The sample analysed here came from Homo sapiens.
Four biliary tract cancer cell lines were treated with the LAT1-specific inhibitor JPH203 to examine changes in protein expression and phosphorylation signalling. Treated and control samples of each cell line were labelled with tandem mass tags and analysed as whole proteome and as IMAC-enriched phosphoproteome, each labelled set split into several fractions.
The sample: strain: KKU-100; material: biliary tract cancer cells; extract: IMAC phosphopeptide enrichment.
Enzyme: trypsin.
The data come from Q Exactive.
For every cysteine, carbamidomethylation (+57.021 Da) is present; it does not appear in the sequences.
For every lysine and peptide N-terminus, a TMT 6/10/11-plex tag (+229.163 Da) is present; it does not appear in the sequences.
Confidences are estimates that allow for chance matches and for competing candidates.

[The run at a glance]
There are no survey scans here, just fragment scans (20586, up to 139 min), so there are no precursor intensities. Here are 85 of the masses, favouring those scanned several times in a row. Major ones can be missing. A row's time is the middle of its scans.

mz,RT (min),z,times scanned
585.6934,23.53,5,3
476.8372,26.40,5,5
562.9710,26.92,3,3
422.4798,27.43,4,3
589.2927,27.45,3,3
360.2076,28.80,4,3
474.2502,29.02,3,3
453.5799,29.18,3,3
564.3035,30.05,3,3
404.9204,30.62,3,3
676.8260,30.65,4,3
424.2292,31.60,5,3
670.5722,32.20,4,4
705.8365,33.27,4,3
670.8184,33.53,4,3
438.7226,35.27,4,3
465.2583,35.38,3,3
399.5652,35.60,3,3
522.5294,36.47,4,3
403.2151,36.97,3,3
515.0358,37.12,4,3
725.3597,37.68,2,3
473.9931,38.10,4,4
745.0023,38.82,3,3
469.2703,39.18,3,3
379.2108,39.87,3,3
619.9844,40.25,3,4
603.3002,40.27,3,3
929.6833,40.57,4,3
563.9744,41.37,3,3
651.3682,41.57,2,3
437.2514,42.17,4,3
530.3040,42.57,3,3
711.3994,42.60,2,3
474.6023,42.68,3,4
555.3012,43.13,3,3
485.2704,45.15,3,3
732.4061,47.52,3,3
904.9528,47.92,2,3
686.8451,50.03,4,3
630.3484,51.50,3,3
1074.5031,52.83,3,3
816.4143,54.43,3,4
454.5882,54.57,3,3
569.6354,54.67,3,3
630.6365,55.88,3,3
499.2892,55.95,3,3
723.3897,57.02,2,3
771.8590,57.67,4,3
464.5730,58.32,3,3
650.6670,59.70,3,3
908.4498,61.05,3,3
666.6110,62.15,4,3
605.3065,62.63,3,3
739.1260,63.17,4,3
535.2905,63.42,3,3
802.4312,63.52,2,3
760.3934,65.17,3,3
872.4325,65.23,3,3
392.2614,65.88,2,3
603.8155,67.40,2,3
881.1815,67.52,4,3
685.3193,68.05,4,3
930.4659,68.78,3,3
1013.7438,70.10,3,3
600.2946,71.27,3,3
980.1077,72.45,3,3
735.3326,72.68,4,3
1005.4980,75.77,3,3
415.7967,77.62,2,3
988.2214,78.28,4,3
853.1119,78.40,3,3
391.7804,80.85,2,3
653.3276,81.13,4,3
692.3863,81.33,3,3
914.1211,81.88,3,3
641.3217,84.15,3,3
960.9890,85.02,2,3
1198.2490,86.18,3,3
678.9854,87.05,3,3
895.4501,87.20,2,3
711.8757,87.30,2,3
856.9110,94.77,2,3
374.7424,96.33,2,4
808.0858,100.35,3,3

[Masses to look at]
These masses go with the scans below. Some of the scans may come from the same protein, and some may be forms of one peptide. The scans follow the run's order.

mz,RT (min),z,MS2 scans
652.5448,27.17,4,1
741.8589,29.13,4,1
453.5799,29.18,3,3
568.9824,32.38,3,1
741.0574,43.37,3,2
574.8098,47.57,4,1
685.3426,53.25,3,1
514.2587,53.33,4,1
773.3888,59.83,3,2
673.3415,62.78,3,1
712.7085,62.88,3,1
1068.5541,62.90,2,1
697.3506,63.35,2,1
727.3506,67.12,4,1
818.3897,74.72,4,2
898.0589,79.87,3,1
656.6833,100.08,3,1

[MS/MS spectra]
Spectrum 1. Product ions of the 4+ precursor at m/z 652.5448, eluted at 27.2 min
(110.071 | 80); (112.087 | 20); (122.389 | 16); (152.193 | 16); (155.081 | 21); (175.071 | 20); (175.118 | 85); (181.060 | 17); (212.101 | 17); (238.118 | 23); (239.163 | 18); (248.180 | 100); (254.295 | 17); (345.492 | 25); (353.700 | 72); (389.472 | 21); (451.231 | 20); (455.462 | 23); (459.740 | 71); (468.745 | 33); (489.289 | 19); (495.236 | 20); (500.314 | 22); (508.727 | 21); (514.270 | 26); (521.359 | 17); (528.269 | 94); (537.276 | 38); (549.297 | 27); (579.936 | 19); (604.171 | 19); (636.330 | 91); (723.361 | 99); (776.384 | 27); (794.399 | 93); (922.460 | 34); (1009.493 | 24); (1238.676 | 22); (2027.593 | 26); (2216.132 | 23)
Call: NRHS[Phospho]PDHPGM[Oxidation]GSSQASSSSSLR
Match confidence: 99%
Could also be: nothing close
Protein: Mediator of RNA polymerase II transcription subunit 19 (MED19, A0JLT2)
Explained peaks: 110.071 -> H immonium | 112.087 -> R-NH3 immonium | 155.081 -> PG internal | 175.071 -> SS internal | 175.118 -> y(1) | 353.700 -> b(4)-H3PO4^2 | 459.740 -> b(6)-H3PO4^2 | 500.314 -> b(2) | 508.727 -> b(6)^2 | 528.269 -> b(7)-H3PO4^2 | 549.297 -> y(5) | 636.330 -> y(6) | 723.361 -> y(7) | 776.384 -> y(8)-H2O | 794.399 -> y(8) | 922.460 -> y(9) | 1009.493 -> y(10)

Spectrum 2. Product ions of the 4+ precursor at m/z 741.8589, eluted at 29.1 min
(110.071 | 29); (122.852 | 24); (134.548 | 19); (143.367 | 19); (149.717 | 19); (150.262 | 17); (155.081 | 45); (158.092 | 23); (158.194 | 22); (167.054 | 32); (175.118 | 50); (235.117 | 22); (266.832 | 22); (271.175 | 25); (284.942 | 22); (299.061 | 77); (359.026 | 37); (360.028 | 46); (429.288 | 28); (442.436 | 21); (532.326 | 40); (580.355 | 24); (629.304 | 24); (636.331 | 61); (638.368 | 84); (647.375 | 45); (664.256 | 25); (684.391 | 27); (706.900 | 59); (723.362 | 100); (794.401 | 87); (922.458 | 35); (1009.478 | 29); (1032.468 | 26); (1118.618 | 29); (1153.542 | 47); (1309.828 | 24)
Against scan 1, this peptide measures about 357.26 Da heavier. Recurring here: scan 1's y(1), y(6), y(7), y(8), y(9) and y(10).
Call: KNRHS[Phospho]PDHPGM[Oxidation]GSSQASSSSSLR
Match confidence: 99%
Could also be: nothing close
Protein: Mediator of RNA polymerase II transcription subunit 19 (MED19, A0JLT2)
Explained peaks: 110.071 -> H immonium | 155.081 -> PG internal | 158.092 -> y(1)-NH3 | 175.118 -> y(1) | 235.117 -> HP internal | 271.175 -> y(2)-NH3 | 429.288 -> b(3)^2 | 532.326 -> b(5)-H3PO4^2 | 636.331 -> y(6) | 638.368 -> b(7)-H3PO4^2 | 706.900 -> b(8)-H3PO4^2 | 723.362 -> y(7) | 794.401 -> y(8) | 922.458 -> y(9) | 1009.478 -> y(10) | 1153.542 -> y(12)

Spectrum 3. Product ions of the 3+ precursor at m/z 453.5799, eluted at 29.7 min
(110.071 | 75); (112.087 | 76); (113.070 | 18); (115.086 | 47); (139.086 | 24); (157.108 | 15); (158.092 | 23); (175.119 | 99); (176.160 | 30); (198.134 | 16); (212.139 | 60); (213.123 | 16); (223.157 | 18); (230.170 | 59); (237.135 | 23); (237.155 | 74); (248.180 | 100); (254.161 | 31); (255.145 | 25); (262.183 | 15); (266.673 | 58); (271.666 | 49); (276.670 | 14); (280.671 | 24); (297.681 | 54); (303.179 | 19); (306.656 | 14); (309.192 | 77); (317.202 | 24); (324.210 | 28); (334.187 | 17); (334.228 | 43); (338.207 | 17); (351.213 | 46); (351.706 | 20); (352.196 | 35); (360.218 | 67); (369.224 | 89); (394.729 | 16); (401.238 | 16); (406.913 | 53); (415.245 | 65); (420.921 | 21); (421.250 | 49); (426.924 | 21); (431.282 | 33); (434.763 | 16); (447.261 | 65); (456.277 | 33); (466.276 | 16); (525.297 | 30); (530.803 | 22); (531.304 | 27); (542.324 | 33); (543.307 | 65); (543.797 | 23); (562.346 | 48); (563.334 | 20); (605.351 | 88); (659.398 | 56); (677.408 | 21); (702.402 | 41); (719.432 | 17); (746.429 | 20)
Call: SS[Phospho]RPPRPPR
Match confidence: 90%
Could also be: S[Phospho]SRPPRPPR, 10%
Localization is not certain.
Protein: Stabilizer of axonemal microtubules 3 (SAXO3, A0A1B0GTJ6)
Explained peaks (best match): 112.087 -> R-NH3 immonium | 157.108 -> y(1)-H2O | 158.092 -> y(1)-NH3 | 175.119 -> y(1) | 230.170 -> intact tag | 254.161 -> y(2)-H2O | 255.145 -> y(2)-NH3 | 271.666 -> b(3)-H3PO4^2 | 303.179 -> y(5)-NH3^2 | 317.202 -> b(1) | 351.213 -> y(3)-H2O | 351.706 -> y(6)-NH3^2 | 352.196 -> y(3)-NH3 | 360.218 -> y(6)^2 | 369.224 -> y(3) | 420.921 -> prec-H3PO4^3 | 542.324 -> b(3)-H3PO4 | 605.351 -> y(5)-NH3 | 702.402 -> y(6)-NH3 | 719.432 -> y(6)

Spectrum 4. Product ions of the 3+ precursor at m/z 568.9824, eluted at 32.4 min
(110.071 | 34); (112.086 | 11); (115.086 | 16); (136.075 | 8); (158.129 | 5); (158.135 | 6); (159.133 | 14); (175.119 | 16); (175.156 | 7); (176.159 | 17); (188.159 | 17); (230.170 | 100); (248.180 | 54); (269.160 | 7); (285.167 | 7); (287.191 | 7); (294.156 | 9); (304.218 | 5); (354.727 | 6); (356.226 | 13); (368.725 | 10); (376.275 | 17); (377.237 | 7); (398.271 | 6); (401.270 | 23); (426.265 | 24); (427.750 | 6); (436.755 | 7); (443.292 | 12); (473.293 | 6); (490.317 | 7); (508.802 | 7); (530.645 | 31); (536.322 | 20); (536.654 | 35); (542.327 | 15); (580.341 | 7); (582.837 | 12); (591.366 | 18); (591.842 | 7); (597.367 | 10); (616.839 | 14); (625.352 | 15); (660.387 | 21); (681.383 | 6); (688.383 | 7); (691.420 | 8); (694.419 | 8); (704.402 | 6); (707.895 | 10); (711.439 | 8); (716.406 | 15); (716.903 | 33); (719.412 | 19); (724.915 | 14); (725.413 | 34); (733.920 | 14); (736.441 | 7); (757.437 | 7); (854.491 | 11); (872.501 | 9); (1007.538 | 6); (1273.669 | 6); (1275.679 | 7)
Call: GRPGRPPS[Phospho]TNK
Match confidence: 98%
Could also be: nothing close
Protein: Cohesin subunit SA-1 (STAG1, Q8WVM7)
Explained peaks: 112.086 -> R-NH3 immonium | 230.170 -> intact tag | 287.191 -> b(1) | 368.725 -> b(5)-NH3^2 | 376.275 -> y(1) | 377.237 -> b(5)^2 | 426.265 -> b(2)-NH3 | 427.750 -> y(6)-H3PO4^2 | 443.292 -> b(2) | 473.293 -> y(2)-NH3 | 490.317 -> y(2) | 508.802 -> b(8)-H3PO4^2 | 536.322 -> prec-H3PO4^3 | 536.654 -> prec-H3PO4^3 13C | 580.341 -> b(4)-NH3 | 582.837 -> y(9)-H3PO4^2 | 591.366 -> y(3) | 597.367 -> b(4) | 660.387 -> y(4)-H3PO4 | 736.441 -> b(5)-NH3 | 757.437 -> y(5)-H3PO4 | 854.491 -> y(6)-H3PO4

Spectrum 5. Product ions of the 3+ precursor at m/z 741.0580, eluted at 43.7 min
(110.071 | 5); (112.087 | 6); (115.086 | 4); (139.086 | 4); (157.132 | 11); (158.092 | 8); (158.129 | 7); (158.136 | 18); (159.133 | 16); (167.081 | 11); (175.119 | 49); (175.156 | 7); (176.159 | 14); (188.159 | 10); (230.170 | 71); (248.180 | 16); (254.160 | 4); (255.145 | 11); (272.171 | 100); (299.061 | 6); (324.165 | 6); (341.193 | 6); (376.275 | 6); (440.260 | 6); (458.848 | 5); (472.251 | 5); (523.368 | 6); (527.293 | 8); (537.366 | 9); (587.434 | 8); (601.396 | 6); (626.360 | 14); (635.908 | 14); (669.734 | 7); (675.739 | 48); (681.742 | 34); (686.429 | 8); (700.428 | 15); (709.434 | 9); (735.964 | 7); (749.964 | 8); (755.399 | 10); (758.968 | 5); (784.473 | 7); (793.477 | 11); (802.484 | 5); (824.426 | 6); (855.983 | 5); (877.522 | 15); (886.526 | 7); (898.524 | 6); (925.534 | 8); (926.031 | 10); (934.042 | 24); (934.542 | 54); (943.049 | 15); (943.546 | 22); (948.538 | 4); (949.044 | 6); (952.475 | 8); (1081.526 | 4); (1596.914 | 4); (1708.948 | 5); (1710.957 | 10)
Call: KKEQS[Phospho]EVSVS[Phospho]PR
Match confidence: 99%
Could also be: nothing close
Protein: Arginine/serine-rich coiled-coil protein 2 (RSRC2, Q7L4I2)
Explained peaks: 112.087 -> R-NH3 immonium | 158.092 -> y(1)-NH3 | 175.119 -> y(1) | 230.170 -> intact tag | 254.160 -> y(2)-H2O | 255.145 -> y(2)-NH3 | 272.171 -> y(2) | 341.193 -> y(3)-H3PO4 | 440.260 -> y(4)-H3PO4 | 527.293 -> y(5)-H3PO4 | 537.366 -> b(3)^2 | 601.396 -> b(4)^2 | 626.360 -> y(6)-H3PO4 | 635.908 -> b(5)-H3PO4^2 | 700.428 -> b(6)-H3PO4^2 | 749.964 -> b(7)-H3PO4^2 | 755.399 -> y(7)-H3PO4 | 793.477 -> b(8)-H3PO4^2

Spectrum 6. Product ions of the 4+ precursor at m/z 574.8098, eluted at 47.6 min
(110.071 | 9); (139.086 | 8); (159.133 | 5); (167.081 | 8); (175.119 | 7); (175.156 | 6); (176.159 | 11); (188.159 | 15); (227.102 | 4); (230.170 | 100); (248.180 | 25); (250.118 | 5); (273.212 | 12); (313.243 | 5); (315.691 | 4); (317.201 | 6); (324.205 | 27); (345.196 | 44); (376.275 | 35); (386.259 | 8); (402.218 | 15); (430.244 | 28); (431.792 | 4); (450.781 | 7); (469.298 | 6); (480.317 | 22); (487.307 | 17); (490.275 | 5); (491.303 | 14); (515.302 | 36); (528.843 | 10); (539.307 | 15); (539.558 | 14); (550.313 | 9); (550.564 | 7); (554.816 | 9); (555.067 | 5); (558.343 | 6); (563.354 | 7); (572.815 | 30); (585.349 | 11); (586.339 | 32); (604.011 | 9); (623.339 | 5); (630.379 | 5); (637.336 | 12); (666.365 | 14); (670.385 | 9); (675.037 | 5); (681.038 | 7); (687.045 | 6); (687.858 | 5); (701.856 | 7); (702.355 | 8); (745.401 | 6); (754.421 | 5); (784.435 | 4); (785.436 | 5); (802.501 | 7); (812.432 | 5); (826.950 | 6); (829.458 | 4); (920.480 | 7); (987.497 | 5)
Call: DGLAPEKTS[Phospho]PDRDK
Match confidence: 80%
Could also be: DGLAPEKT[Phospho]SPDRDK, 15%
Localization is not certain.
Protein: Arginine/serine-rich coiled-coil protein 2 (RSRC2, Q7L4I2)
Explained peaks (best match): 230.170 -> intact tag | 315.691 -> y(3)-NH3^2 | 317.201 -> a(1) | 324.205 -> y(3)^2 | 345.196 -> b(1) | 376.275 -> y(1) | 402.218 -> b(2) | 430.244 -> y(5)^2 | 487.307 -> a(3) | 491.303 -> y(2) | 515.302 -> b(3) | 550.313 -> prec-H3PO4^4 | 550.564 -> prec-H3PO4^4 13C | 558.343 -> a(4) | 585.349 -> b(7)^2 | 586.339 -> b(4) | 630.379 -> y(3)-NH3 | 670.385 -> b(9)-H3PO4^2 | 745.401 -> y(4)-NH3 | 784.435 -> a(6) | 812.432 -> b(6)

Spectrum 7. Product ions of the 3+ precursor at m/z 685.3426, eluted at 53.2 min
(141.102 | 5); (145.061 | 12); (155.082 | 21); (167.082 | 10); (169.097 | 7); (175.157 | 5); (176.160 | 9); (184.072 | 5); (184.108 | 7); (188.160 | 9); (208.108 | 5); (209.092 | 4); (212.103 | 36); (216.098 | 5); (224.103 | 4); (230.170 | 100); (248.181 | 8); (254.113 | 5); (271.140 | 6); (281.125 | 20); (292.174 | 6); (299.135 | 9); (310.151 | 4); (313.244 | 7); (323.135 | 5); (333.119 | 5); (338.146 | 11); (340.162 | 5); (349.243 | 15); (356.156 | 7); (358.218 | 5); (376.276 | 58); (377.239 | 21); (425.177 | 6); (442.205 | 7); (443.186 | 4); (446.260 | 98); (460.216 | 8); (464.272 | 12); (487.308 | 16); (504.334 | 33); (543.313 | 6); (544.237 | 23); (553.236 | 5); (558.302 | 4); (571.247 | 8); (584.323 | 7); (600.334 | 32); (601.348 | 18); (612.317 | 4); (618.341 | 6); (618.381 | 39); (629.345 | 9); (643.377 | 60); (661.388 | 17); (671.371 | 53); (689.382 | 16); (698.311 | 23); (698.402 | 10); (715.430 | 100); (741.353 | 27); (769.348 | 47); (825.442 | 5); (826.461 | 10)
Call: FS[Phospho]PGAPGGSGSQPNQK
Match confidence: 99%
Could also be: nothing close
Protein: Zyxin (ZYX, Q15942)
Explained peaks: 141.102 -> AP-CO internal | 145.061 -> GS internal | 155.082 -> PG internal | 169.097 -> AP internal | 184.108 -> PN-CO internal | 212.103 -> PN internal | 216.098 -> SQ internal | 230.170 -> intact tag | 299.135 -> PGGS internal | 340.162 -> QPN internal | 349.243 -> a(1) | 356.156 -> PGGSG internal | 358.218 -> y(4)^2 | 376.276 -> y(1) | 377.239 -> b(1) | 443.186 -> PGGSGS internal | 446.260 -> b(2)-H3PO4 | 487.308 -> y(2)-NH3 | 504.334 -> y(2) | 543.313 -> b(3)-H3PO4 | 544.237 -> b(2) | 600.334 -> b(4)-H3PO4 | 601.348 -> y(3)-NH3 | 618.381 -> y(3) | 671.371 -> b(5)-H3PO4 | 698.311 -> b(4) | 698.402 -> y(4)-NH3 | 715.430 -> y(4) | 741.353 -> a(5) | 769.348 -> b(5) | 825.442 -> b(7)-H3PO4 | 826.461 -> y(5)-NH3

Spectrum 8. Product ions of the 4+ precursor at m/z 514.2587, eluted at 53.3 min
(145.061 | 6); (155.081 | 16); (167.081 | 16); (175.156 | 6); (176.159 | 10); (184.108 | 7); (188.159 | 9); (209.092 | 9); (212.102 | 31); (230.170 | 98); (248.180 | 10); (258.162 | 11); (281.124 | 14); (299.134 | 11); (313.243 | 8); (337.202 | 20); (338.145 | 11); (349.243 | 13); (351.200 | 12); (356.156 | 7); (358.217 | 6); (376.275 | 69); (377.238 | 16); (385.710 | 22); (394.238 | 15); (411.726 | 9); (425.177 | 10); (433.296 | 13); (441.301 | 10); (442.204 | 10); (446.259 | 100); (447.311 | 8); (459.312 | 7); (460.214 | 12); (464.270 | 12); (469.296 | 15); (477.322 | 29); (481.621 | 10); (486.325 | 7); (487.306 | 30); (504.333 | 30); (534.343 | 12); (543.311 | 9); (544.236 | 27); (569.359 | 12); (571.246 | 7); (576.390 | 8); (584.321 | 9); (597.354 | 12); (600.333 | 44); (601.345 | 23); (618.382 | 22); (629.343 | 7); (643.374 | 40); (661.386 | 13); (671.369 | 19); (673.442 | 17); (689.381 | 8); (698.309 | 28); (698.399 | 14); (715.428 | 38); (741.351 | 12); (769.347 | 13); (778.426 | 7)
Same neutral mass as scan 7, at another charge and at about the same time. The peaks in common include that scan's b(2), b(4), b(5), y(1), y(2), y(3), y(4) and y(4)^2.
Call: FS[Phospho]PGAPGGSGSQPNQK
Match confidence: 99%
Could also be: nothing close
Protein: Zyxin (ZYX, Q15942)
Explained peaks: 145.061 -> GS internal | 155.081 -> PG internal | 184.108 -> PN-CO internal | 212.102 -> PN internal | 230.170 -> intact tag | 299.134 -> PGGS internal | 349.243 -> a(1) | 356.156 -> PGGSG internal | 358.217 -> y(4)^2 | 376.275 -> y(1) | 377.238 -> b(1) | 446.259 -> b(2)-H3PO4 | 486.325 -> y(2)-H2O | 487.306 -> y(2)-NH3 | 504.333 -> y(2) | 543.311 -> b(3)-H3PO4 | 544.236 -> b(2) | 600.333 -> b(4)-H3PO4 | 601.345 -> y(3)-NH3 | 618.382 -> y(3) | 671.369 -> b(5)-H3PO4 | 698.309 -> b(4) | 698.399 -> y(4)-NH3 | 715.428 -> y(4) | 741.351 -> a(5) | 769.347 -> b(5)

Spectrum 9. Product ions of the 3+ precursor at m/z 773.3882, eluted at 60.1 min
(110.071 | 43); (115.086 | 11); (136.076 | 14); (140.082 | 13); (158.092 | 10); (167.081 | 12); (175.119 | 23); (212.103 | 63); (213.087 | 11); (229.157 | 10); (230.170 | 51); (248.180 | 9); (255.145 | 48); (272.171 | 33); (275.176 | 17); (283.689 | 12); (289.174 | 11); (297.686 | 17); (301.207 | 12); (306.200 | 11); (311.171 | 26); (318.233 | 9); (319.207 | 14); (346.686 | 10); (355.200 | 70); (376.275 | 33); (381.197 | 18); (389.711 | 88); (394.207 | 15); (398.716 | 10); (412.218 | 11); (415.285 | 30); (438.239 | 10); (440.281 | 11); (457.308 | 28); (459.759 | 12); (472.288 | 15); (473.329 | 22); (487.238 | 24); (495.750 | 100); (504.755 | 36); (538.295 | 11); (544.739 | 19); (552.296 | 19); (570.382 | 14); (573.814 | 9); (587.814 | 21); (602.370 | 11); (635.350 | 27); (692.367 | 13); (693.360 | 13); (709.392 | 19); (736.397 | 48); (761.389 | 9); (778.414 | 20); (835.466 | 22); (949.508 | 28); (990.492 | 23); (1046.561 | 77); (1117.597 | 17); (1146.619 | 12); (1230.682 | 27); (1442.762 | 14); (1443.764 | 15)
Call: ARHDS[Phospho]PDLAPNVTYSLPR
Match confidence: 99%
Could also be: nothing close
Protein: BUD13 homolog (BUD13, Q9BRD0)
Explained peaks: 110.071 -> H immonium | 136.076 -> Y immonium | 158.092 -> y(1)-NH3 | 175.119 -> y(1) | 212.103 -> PN internal | 213.087 -> PD internal | 229.157 -> b(2)^2 | 230.170 -> intact tag | 255.145 -> y(2)-NH3 | 272.171 -> y(2) | 289.174 -> b(3)-NH3^2 | 297.686 -> b(3)^2 | 301.207 -> b(1) | 311.171 -> PNV internal | 346.686 -> b(4)-NH3^2 | 355.200 -> b(4)^2 | 389.711 -> b(5)-H3PO4^2 | 412.218 -> PNVT internal | 438.239 -> b(6)-H3PO4^2 | 440.281 -> b(2)-NH3 | 457.308 -> b(2) | 472.288 -> y(4) | 495.750 -> b(7)-H3PO4^2 | 544.739 -> b(7)^2 | 552.296 -> b(8)-H3PO4^2 | 587.814 -> b(9)-H3PO4^2 | 635.350 -> y(5) | 692.367 -> b(4)-NH3 | 693.360 -> b(11)-H3PO4^2 | 709.392 -> b(4) | 736.397 -> y(6) | 778.414 -> b(5)-H3PO4 | 835.466 -> y(7) | 949.508 -> y(8) | 990.492 -> b(7)-H3PO4 | 1046.561 -> y(9) | 1117.597 -> y(10) | 1230.682 -> y(11) | 1442.762 -> y(13) | 1443.764 -> y(13) 13C

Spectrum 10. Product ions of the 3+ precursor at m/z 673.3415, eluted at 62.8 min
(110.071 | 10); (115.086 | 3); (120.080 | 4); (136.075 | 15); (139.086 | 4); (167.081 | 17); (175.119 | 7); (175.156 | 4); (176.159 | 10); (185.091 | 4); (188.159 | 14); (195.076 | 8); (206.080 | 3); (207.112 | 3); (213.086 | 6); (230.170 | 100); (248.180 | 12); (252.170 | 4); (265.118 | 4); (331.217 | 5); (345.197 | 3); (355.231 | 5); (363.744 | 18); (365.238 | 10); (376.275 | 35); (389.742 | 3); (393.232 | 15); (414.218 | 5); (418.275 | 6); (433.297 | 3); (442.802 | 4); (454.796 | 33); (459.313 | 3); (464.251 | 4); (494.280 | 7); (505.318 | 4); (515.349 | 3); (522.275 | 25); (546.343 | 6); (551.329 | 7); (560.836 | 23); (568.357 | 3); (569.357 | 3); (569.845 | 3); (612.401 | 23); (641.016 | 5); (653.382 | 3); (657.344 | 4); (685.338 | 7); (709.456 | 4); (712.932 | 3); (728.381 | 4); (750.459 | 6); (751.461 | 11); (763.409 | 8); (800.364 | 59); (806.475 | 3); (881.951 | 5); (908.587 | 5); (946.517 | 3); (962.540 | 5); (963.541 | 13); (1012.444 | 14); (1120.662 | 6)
Call: YEYDPDIS[Phospho]PPRK
Match confidence: 99%
Could also be: nothing close
Protein: BUD13 homolog (BUD13, Q9BRD0)
Explained peaks: 136.075 -> Y immonium | 185.091 -> DP-CO internal | 213.086 -> DP internal | 230.170 -> intact tag | 355.231 -> y(4)-NH3^2 | 363.744 -> y(4)^2 | 365.238 -> a(1) | 376.275 -> y(1) | 393.232 -> b(1) | 454.796 -> y(6)-H3PO4^2 | 494.280 -> a(2) | 515.349 -> y(2)-NH3 | 522.275 -> b(2) | 560.836 -> y(8)-H3PO4^2 | 612.401 -> y(3)-NH3 | 657.344 -> a(3) | 685.338 -> b(3) | 709.456 -> y(4)-NH3 | 800.364 -> b(4) | 908.587 -> y(6)-H3PO4 | 1012.444 -> b(6) | 1120.662 -> y(8)-H3PO4

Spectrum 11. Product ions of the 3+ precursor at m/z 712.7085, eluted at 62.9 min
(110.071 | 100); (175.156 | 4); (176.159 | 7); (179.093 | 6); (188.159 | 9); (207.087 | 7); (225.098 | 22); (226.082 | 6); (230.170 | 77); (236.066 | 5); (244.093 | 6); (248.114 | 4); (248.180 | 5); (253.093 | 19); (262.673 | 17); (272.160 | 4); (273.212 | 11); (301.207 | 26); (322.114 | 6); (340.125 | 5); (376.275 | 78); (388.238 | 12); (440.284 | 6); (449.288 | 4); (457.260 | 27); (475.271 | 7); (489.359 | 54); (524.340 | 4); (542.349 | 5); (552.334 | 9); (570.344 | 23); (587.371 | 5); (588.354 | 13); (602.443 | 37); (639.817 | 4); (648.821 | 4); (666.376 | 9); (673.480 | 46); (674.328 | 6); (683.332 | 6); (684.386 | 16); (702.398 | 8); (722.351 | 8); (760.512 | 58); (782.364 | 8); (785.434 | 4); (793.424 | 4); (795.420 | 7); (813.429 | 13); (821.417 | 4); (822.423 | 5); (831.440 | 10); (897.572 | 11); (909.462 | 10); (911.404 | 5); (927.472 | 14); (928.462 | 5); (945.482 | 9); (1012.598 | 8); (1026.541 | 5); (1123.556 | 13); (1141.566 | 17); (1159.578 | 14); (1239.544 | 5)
Call: ASS[Phospho]LNENVDHSALLK
Match confidence: 95%
Could also be: nothing close
Protein: Neurabin-2 (PPP1R9B, Q96SB3)
Explained peaks: 110.071 -> H immonium | 207.087 -> HS-H2O internal | 225.098 -> HS internal | 226.082 -> NE-H2O internal | 230.170 -> intact tag | 244.093 -> NE internal | 253.093 -> DH internal | 272.160 -> SAL internal | 273.212 -> a(1) | 301.207 -> b(1) | 322.114 -> DHS-H2O internal | 340.125 -> DHS internal | 376.275 -> y(1) | 388.238 -> b(2) | 440.284 -> y(6)-H2O^2 | 449.288 -> y(6)^2 | 457.260 -> b(3)-H3PO4 | 489.359 -> y(2) | 570.344 -> b(4)-H3PO4 | 602.443 -> y(3) | 639.817 -> b(10)-H3PO4^2 | 673.480 -> y(4) | 683.332 -> b(11)-H3PO4^2 | 684.386 -> b(5)-H3PO4 | 760.512 -> y(5) | 782.364 -> b(5) | 813.429 -> b(6)-H3PO4 | 897.572 -> y(6) | 911.404 -> b(6) | 927.472 -> b(7)-H3PO4 | 1012.598 -> y(7) | 1026.541 -> b(8)-H3PO4 | 1141.566 -> b(9)-H3PO4 | 1239.544 -> b(9)

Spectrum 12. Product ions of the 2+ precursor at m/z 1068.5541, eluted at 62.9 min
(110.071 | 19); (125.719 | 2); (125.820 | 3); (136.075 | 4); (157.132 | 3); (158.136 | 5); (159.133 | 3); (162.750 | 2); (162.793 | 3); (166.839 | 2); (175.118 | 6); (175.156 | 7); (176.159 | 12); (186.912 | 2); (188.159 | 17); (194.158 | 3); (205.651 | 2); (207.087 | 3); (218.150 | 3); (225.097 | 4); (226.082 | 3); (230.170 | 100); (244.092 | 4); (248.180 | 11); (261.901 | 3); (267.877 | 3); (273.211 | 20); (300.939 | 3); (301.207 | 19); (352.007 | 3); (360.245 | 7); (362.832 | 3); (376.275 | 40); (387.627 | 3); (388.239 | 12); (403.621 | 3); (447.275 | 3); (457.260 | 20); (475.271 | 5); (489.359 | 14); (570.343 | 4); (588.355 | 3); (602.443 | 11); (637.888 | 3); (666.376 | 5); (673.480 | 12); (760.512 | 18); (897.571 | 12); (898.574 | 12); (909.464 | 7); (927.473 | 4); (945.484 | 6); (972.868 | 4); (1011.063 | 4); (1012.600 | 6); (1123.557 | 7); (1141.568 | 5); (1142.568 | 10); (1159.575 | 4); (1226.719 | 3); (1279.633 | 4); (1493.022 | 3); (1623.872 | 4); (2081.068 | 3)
The same neutral mass as scan 11, at another charge and at about the same time. Shared peaks include that scan's b(2), y(1), y(2), y(3), y(4), y(5), y(6) and y(7).
Call: ASS[Phospho]LNENVDHSALLK
Match confidence: 95%
Could also be: nothing close
Protein: Neurabin-2 (PPP1R9B, Q96SB3)
Explained peaks: 110.071 -> H immonium | 207.087 -> HS-H2O internal | 225.097 -> HS internal | 226.082 -> NE-H2O internal | 230.170 -> intact tag | 244.092 -> NE internal | 273.211 -> a(1) | 301.207 -> b(1) | 360.245 -> a(2) | 376.275 -> y(1) | 388.239 -> b(2) | 457.260 -> b(3)-H3PO4 | 489.359 -> y(2) | 570.343 -> b(4)-H3PO4 | 602.443 -> y(3) | 673.480 -> y(4) | 760.512 -> y(5) | 897.571 -> y(6) | 898.574 -> y(6) 13C | 927.473 -> b(7)-H3PO4 | 1012.600 -> y(7) | 1141.568 -> b(9)-H3PO4

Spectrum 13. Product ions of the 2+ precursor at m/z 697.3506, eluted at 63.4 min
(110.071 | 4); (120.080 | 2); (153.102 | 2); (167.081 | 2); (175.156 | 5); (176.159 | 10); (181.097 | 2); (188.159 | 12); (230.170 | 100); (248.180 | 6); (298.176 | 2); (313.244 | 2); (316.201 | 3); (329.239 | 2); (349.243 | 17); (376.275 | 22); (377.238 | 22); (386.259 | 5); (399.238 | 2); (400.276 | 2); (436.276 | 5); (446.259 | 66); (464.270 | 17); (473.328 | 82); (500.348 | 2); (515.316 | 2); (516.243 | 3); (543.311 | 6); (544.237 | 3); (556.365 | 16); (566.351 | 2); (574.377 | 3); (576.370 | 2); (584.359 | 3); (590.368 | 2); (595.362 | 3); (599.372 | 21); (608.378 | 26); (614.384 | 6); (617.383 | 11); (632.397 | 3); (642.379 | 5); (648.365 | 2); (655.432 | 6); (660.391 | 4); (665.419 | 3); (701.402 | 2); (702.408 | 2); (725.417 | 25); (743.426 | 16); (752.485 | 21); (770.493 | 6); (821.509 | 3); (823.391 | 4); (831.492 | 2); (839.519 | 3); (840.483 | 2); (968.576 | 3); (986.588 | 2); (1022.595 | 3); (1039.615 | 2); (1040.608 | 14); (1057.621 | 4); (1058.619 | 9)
Call: FS[Phospho]PVT[Phospho]PK
Match confidence: 99%
Could also be: nothing close
Protein: Zyxin (ZYX, Q15942)
Explained peaks: 120.080 -> F immonium | 230.170 -> intact tag | 349.243 -> a(1) | 376.275 -> y(1) | 377.238 -> b(1) | 446.259 -> b(2)-H3PO4 | 473.328 -> y(2) | 516.243 -> a(2) | 543.311 -> b(3)-H3PO4 | 544.237 -> b(2) | 556.365 -> y(3)-H3PO4 | 642.379 -> b(4)-H3PO4 | 648.365 -> prec-H3PO4^2 | 655.432 -> y(4)-H3PO4 | 752.485 -> y(5)-H3PO4 | 823.391 -> b(5)-H3PO4

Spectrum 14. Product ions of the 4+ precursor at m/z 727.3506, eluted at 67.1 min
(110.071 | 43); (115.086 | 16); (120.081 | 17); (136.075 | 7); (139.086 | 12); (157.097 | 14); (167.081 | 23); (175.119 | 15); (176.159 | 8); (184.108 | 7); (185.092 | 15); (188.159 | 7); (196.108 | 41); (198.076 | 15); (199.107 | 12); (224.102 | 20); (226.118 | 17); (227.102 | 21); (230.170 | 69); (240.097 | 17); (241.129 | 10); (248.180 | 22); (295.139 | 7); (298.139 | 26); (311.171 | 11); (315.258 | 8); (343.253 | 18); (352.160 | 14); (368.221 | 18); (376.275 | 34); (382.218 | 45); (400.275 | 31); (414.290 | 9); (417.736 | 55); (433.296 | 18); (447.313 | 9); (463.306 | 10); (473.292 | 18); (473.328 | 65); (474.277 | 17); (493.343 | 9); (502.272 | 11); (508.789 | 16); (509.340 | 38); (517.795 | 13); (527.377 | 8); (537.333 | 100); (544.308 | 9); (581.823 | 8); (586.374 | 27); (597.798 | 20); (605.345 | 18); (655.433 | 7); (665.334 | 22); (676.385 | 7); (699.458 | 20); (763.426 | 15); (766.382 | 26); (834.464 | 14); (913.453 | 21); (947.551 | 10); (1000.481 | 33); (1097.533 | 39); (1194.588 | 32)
Call: LGHPEALSAGTGS[Phospho]PQPPSFTYAQQR
Match confidence: 70%
Could also be: LGHPEALSAGT[Phospho]GSPQPPSFTYAQQR, 10%; LGHPEALS[Phospho]AGTGSPQPPSFTYAQQR, 10%
Localization is not certain.
Protein: Zyxin (ZYX, Q15942)
Explained peaks (best match): 110.071 -> H immonium | 120.081 -> F immonium | 136.075 -> Y immonium | 157.097 -> PS-CO internal | 167.081 -> PS-H2O internal | 175.119 -> y(1) | 185.092 -> PS internal | 199.107 -> PE-CO internal | 226.118 -> PQ internal | 227.102 -> PE internal | 230.170 -> intact tag | 298.139 -> PEA internal | 315.258 -> a(1) | 343.253 -> b(1) | 382.218 -> b(5)^2 | 400.275 -> b(2) | 417.736 -> b(6)^2 | 474.277 -> b(7)^2 | 502.272 -> y(4) | 508.789 -> b(8)-H2O^2 | 509.340 -> a(3) | 517.795 -> b(8)^2 | 537.333 -> b(3) | 544.308 -> b(9)-H2O^2 | 581.823 -> b(10)^2 | 597.798 -> y(10)^2 | 665.334 -> y(5) | 763.426 -> b(5) | 766.382 -> y(6) | 834.464 -> b(6) | 913.453 -> y(7) | 947.551 -> b(7) | 1000.481 -> y(8) | 1097.533 -> y(9) | 1194.588 -> y(10)

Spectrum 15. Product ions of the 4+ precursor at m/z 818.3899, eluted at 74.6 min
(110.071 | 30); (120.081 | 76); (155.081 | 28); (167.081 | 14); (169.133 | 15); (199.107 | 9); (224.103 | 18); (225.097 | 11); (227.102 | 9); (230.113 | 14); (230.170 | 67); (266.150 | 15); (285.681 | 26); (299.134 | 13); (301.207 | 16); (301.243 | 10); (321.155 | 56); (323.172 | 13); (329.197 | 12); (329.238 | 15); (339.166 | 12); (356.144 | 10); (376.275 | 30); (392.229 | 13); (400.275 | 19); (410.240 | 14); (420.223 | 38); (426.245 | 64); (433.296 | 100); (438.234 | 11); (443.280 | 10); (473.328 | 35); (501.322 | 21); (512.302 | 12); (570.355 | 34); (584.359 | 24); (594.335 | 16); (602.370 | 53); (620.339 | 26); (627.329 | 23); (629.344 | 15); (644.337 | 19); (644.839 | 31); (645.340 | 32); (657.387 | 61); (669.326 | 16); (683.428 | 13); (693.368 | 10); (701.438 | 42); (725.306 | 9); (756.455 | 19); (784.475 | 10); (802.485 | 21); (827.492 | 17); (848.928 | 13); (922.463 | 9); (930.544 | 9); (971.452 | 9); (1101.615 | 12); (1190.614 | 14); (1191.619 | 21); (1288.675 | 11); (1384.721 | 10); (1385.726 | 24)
Call: VNSN[Deamidated]GKES[Phospho]PGS[Phospho]SEFFQEAVSHGK
Match confidence: 90%
Could also be: nothing close
Protein: Mesoderm induction early response protein 1 (MIER1, Q8N108)
Explained peaks: 110.071 -> H immonium | 120.081 -> F immonium | 230.170 -> intact tag | 285.681 -> y(3)^2 | 301.243 -> a(1) | 329.197 -> y(4)^2 | 329.238 -> b(1) | 376.275 -> y(1) | 433.296 -> y(2) | 443.280 -> b(2) | 512.302 -> b(3)-H2O | 570.355 -> y(3) | 627.329 -> b(4)-H2O | 629.344 -> b(8)-H3PO4^2 | 645.340 -> b(4) | 657.387 -> y(4) | 669.326 -> b(8)-H2O^2 | 756.455 -> y(5) | 827.492 -> y(6) | 971.452 -> b(14)-H3PO4^2

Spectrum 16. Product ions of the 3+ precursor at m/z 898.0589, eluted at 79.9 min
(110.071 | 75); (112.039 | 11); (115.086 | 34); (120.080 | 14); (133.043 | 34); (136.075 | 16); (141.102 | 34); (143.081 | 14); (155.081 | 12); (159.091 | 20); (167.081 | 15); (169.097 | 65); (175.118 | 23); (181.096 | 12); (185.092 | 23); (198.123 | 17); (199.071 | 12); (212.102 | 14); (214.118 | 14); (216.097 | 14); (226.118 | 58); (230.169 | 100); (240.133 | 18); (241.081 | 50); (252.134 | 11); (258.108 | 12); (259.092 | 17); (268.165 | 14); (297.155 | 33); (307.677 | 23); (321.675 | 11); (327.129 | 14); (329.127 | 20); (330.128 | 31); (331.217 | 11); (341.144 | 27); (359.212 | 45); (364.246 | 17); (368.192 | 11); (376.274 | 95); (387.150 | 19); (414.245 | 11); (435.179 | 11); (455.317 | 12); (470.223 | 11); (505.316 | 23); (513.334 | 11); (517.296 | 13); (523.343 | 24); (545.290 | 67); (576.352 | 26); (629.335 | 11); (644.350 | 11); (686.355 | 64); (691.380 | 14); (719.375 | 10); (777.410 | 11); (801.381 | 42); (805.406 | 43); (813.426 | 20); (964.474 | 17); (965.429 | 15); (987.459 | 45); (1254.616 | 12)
Call: EWPYCSQCPAVWN[Deamidated]GS[Phospho]GAVSAR
Match confidence: 90%
Could also be: nothing close
Protein: Syntaxin-binding protein 3 (STXBP3, O00186)
Explained peaks: 133.043 -> C(cam) immonium | 136.075 -> Y immonium | 159.091 -> W immonium | 175.118 -> y(1) | 230.169 -> intact tag | 268.165 -> PAV internal | 329.127 -> CPA internal | 331.217 -> a(1) | 359.212 -> b(1) | 414.245 -> y(4)-H2O | 517.296 -> a(2) | 545.290 -> b(2) | 629.335 -> y(7)-H3PO4 | 686.355 -> y(8)-H3PO4 | 777.410 -> a(4) | 801.381 -> y(9)-H3PO4 | 805.406 -> b(4) | 965.429 -> b(5) | 987.459 -> y(10)-H3PO4 | 1254.616 -> y(13)-H3PO4

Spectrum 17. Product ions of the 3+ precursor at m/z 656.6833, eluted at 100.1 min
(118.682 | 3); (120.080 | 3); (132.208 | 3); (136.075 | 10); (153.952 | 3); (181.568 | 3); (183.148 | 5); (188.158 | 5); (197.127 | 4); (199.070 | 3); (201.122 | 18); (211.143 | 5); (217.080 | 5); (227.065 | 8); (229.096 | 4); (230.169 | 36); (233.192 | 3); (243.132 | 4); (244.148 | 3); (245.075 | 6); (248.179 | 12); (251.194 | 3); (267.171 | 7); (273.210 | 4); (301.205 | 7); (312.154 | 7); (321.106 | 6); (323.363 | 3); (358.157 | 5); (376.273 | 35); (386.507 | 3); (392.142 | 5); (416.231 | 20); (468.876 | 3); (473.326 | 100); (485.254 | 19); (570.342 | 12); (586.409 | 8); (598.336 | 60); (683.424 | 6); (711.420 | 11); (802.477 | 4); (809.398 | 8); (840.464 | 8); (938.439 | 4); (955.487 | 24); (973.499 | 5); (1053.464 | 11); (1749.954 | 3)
Call: ADS[Phospho]LLEDITDIPK
Match confidence: 99%
Could also be: nothing close
Protein: Fermitin family homolog 1 (FERMT1, Q9BQL6)
Explained peaks: 183.148 -> IP-CO internal | 199.070 -> TD-H2O internal | 211.143 -> IP internal | 217.080 -> TD internal | 227.065 -> ED-H2O internal | 230.169 -> intact tag | 243.132 -> LE internal | 245.075 -> ED internal | 273.210 -> a(1) | 301.205 -> b(1) | 358.157 -> LED internal | 376.273 -> y(1) | 416.231 -> b(2) | 473.326 -> y(2) | 485.254 -> b(3)-H3PO4 | 586.409 -> y(3) | 598.336 -> b(4)-H3PO4 | 683.424 -> y(4)-H2O | 711.420 -> b(5)-H3PO4 | 802.477 -> y(5) | 809.398 -> b(5) | 840.464 -> b(6)-H3PO4 | 938.439 -> b(6) | 955.487 -> b(7)-H3PO4 | 1053.464 -> b(7)

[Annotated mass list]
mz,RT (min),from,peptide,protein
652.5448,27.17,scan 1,NRHS[Phospho]PDHPGM[Oxidation]GSSQASSSSSLR,MED19
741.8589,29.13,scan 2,KNRHS[Phospho]PDHPGM[Oxidation]GSSQASSSSSLR,MED19
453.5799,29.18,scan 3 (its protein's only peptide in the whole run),SS[Phospho]RPPRPPR (site uncertain),SAXO3 (rests on one peptide)
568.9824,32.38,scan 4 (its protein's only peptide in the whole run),GRPGRPPS[Phospho]TNK,STAG1 (rests on one peptide)
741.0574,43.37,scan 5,KKEQS[Phospho]EVSVS[Phospho]PR,RSRC2
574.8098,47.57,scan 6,DGLAPEKTS[Phospho]PDRDK (site uncertain),RSRC2
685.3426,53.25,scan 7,FS[Phospho]PGAPGGSGSQPNQK,ZYX
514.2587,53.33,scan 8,FS[Phospho]PGAPGGSGSQPNQK,ZYX
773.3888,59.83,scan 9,ARHDS[Phospho]PDLAPNVTYSLPR,BUD13
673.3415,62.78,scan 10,YEYDPDIS[Phospho]PPRK,BUD13
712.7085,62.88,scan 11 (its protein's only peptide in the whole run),ASS[Phospho]LNENVDHSALLK,PPP1R9B (rests on one peptide)
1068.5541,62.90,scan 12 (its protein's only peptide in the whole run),ASS[Phospho]LNENVDHSALLK,PPP1R9B (rests on one peptide)
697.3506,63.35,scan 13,FS[Phospho]PVT[Phospho]PK,ZYX
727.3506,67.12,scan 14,LGHPEALSAGTGS[Phospho]PQPPSFTYAQQR (site uncertain),ZYX
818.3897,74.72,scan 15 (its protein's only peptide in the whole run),VNSN[Deamidated]GKES[Phospho]PGS[Phospho]SEFFQEAVSHGK,MIER1 (rests on one peptide)
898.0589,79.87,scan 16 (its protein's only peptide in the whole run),EWPYCSQCPAVWN[Deamidated]GS[Phospho]GAVSAR,STXBP3 (rests on one peptide)
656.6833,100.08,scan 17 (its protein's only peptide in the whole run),ADS[Phospho]LLEDITDIPK,FERMT1 (rests on one peptide)

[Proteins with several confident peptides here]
- Scans 1 and 2: 2 peptides of Mediator of RNA polymerase II transcription subunit 19 (MED19, A0JLT2). These scans cover residues 222-244 of its 244 residues.
- Scans 5 and 6: 2 peptides of Arginine/serine-rich coiled-coil protein 2 (RSRC2, Q7L4I2). These scans cover residues 9-34 of its 434 residues.
- Scans 7, 8, 13 and 14: 3 peptides of Zyxin (ZYX, Q15942). These scans cover residues 266-272 and 280-320 of its 572 residues.
- Scans 9 and 10: 2 peptides of BUD13 homolog (BUD13, Q9BRD0). These scans cover residues 267-284 and 318-329 of its 619 residues.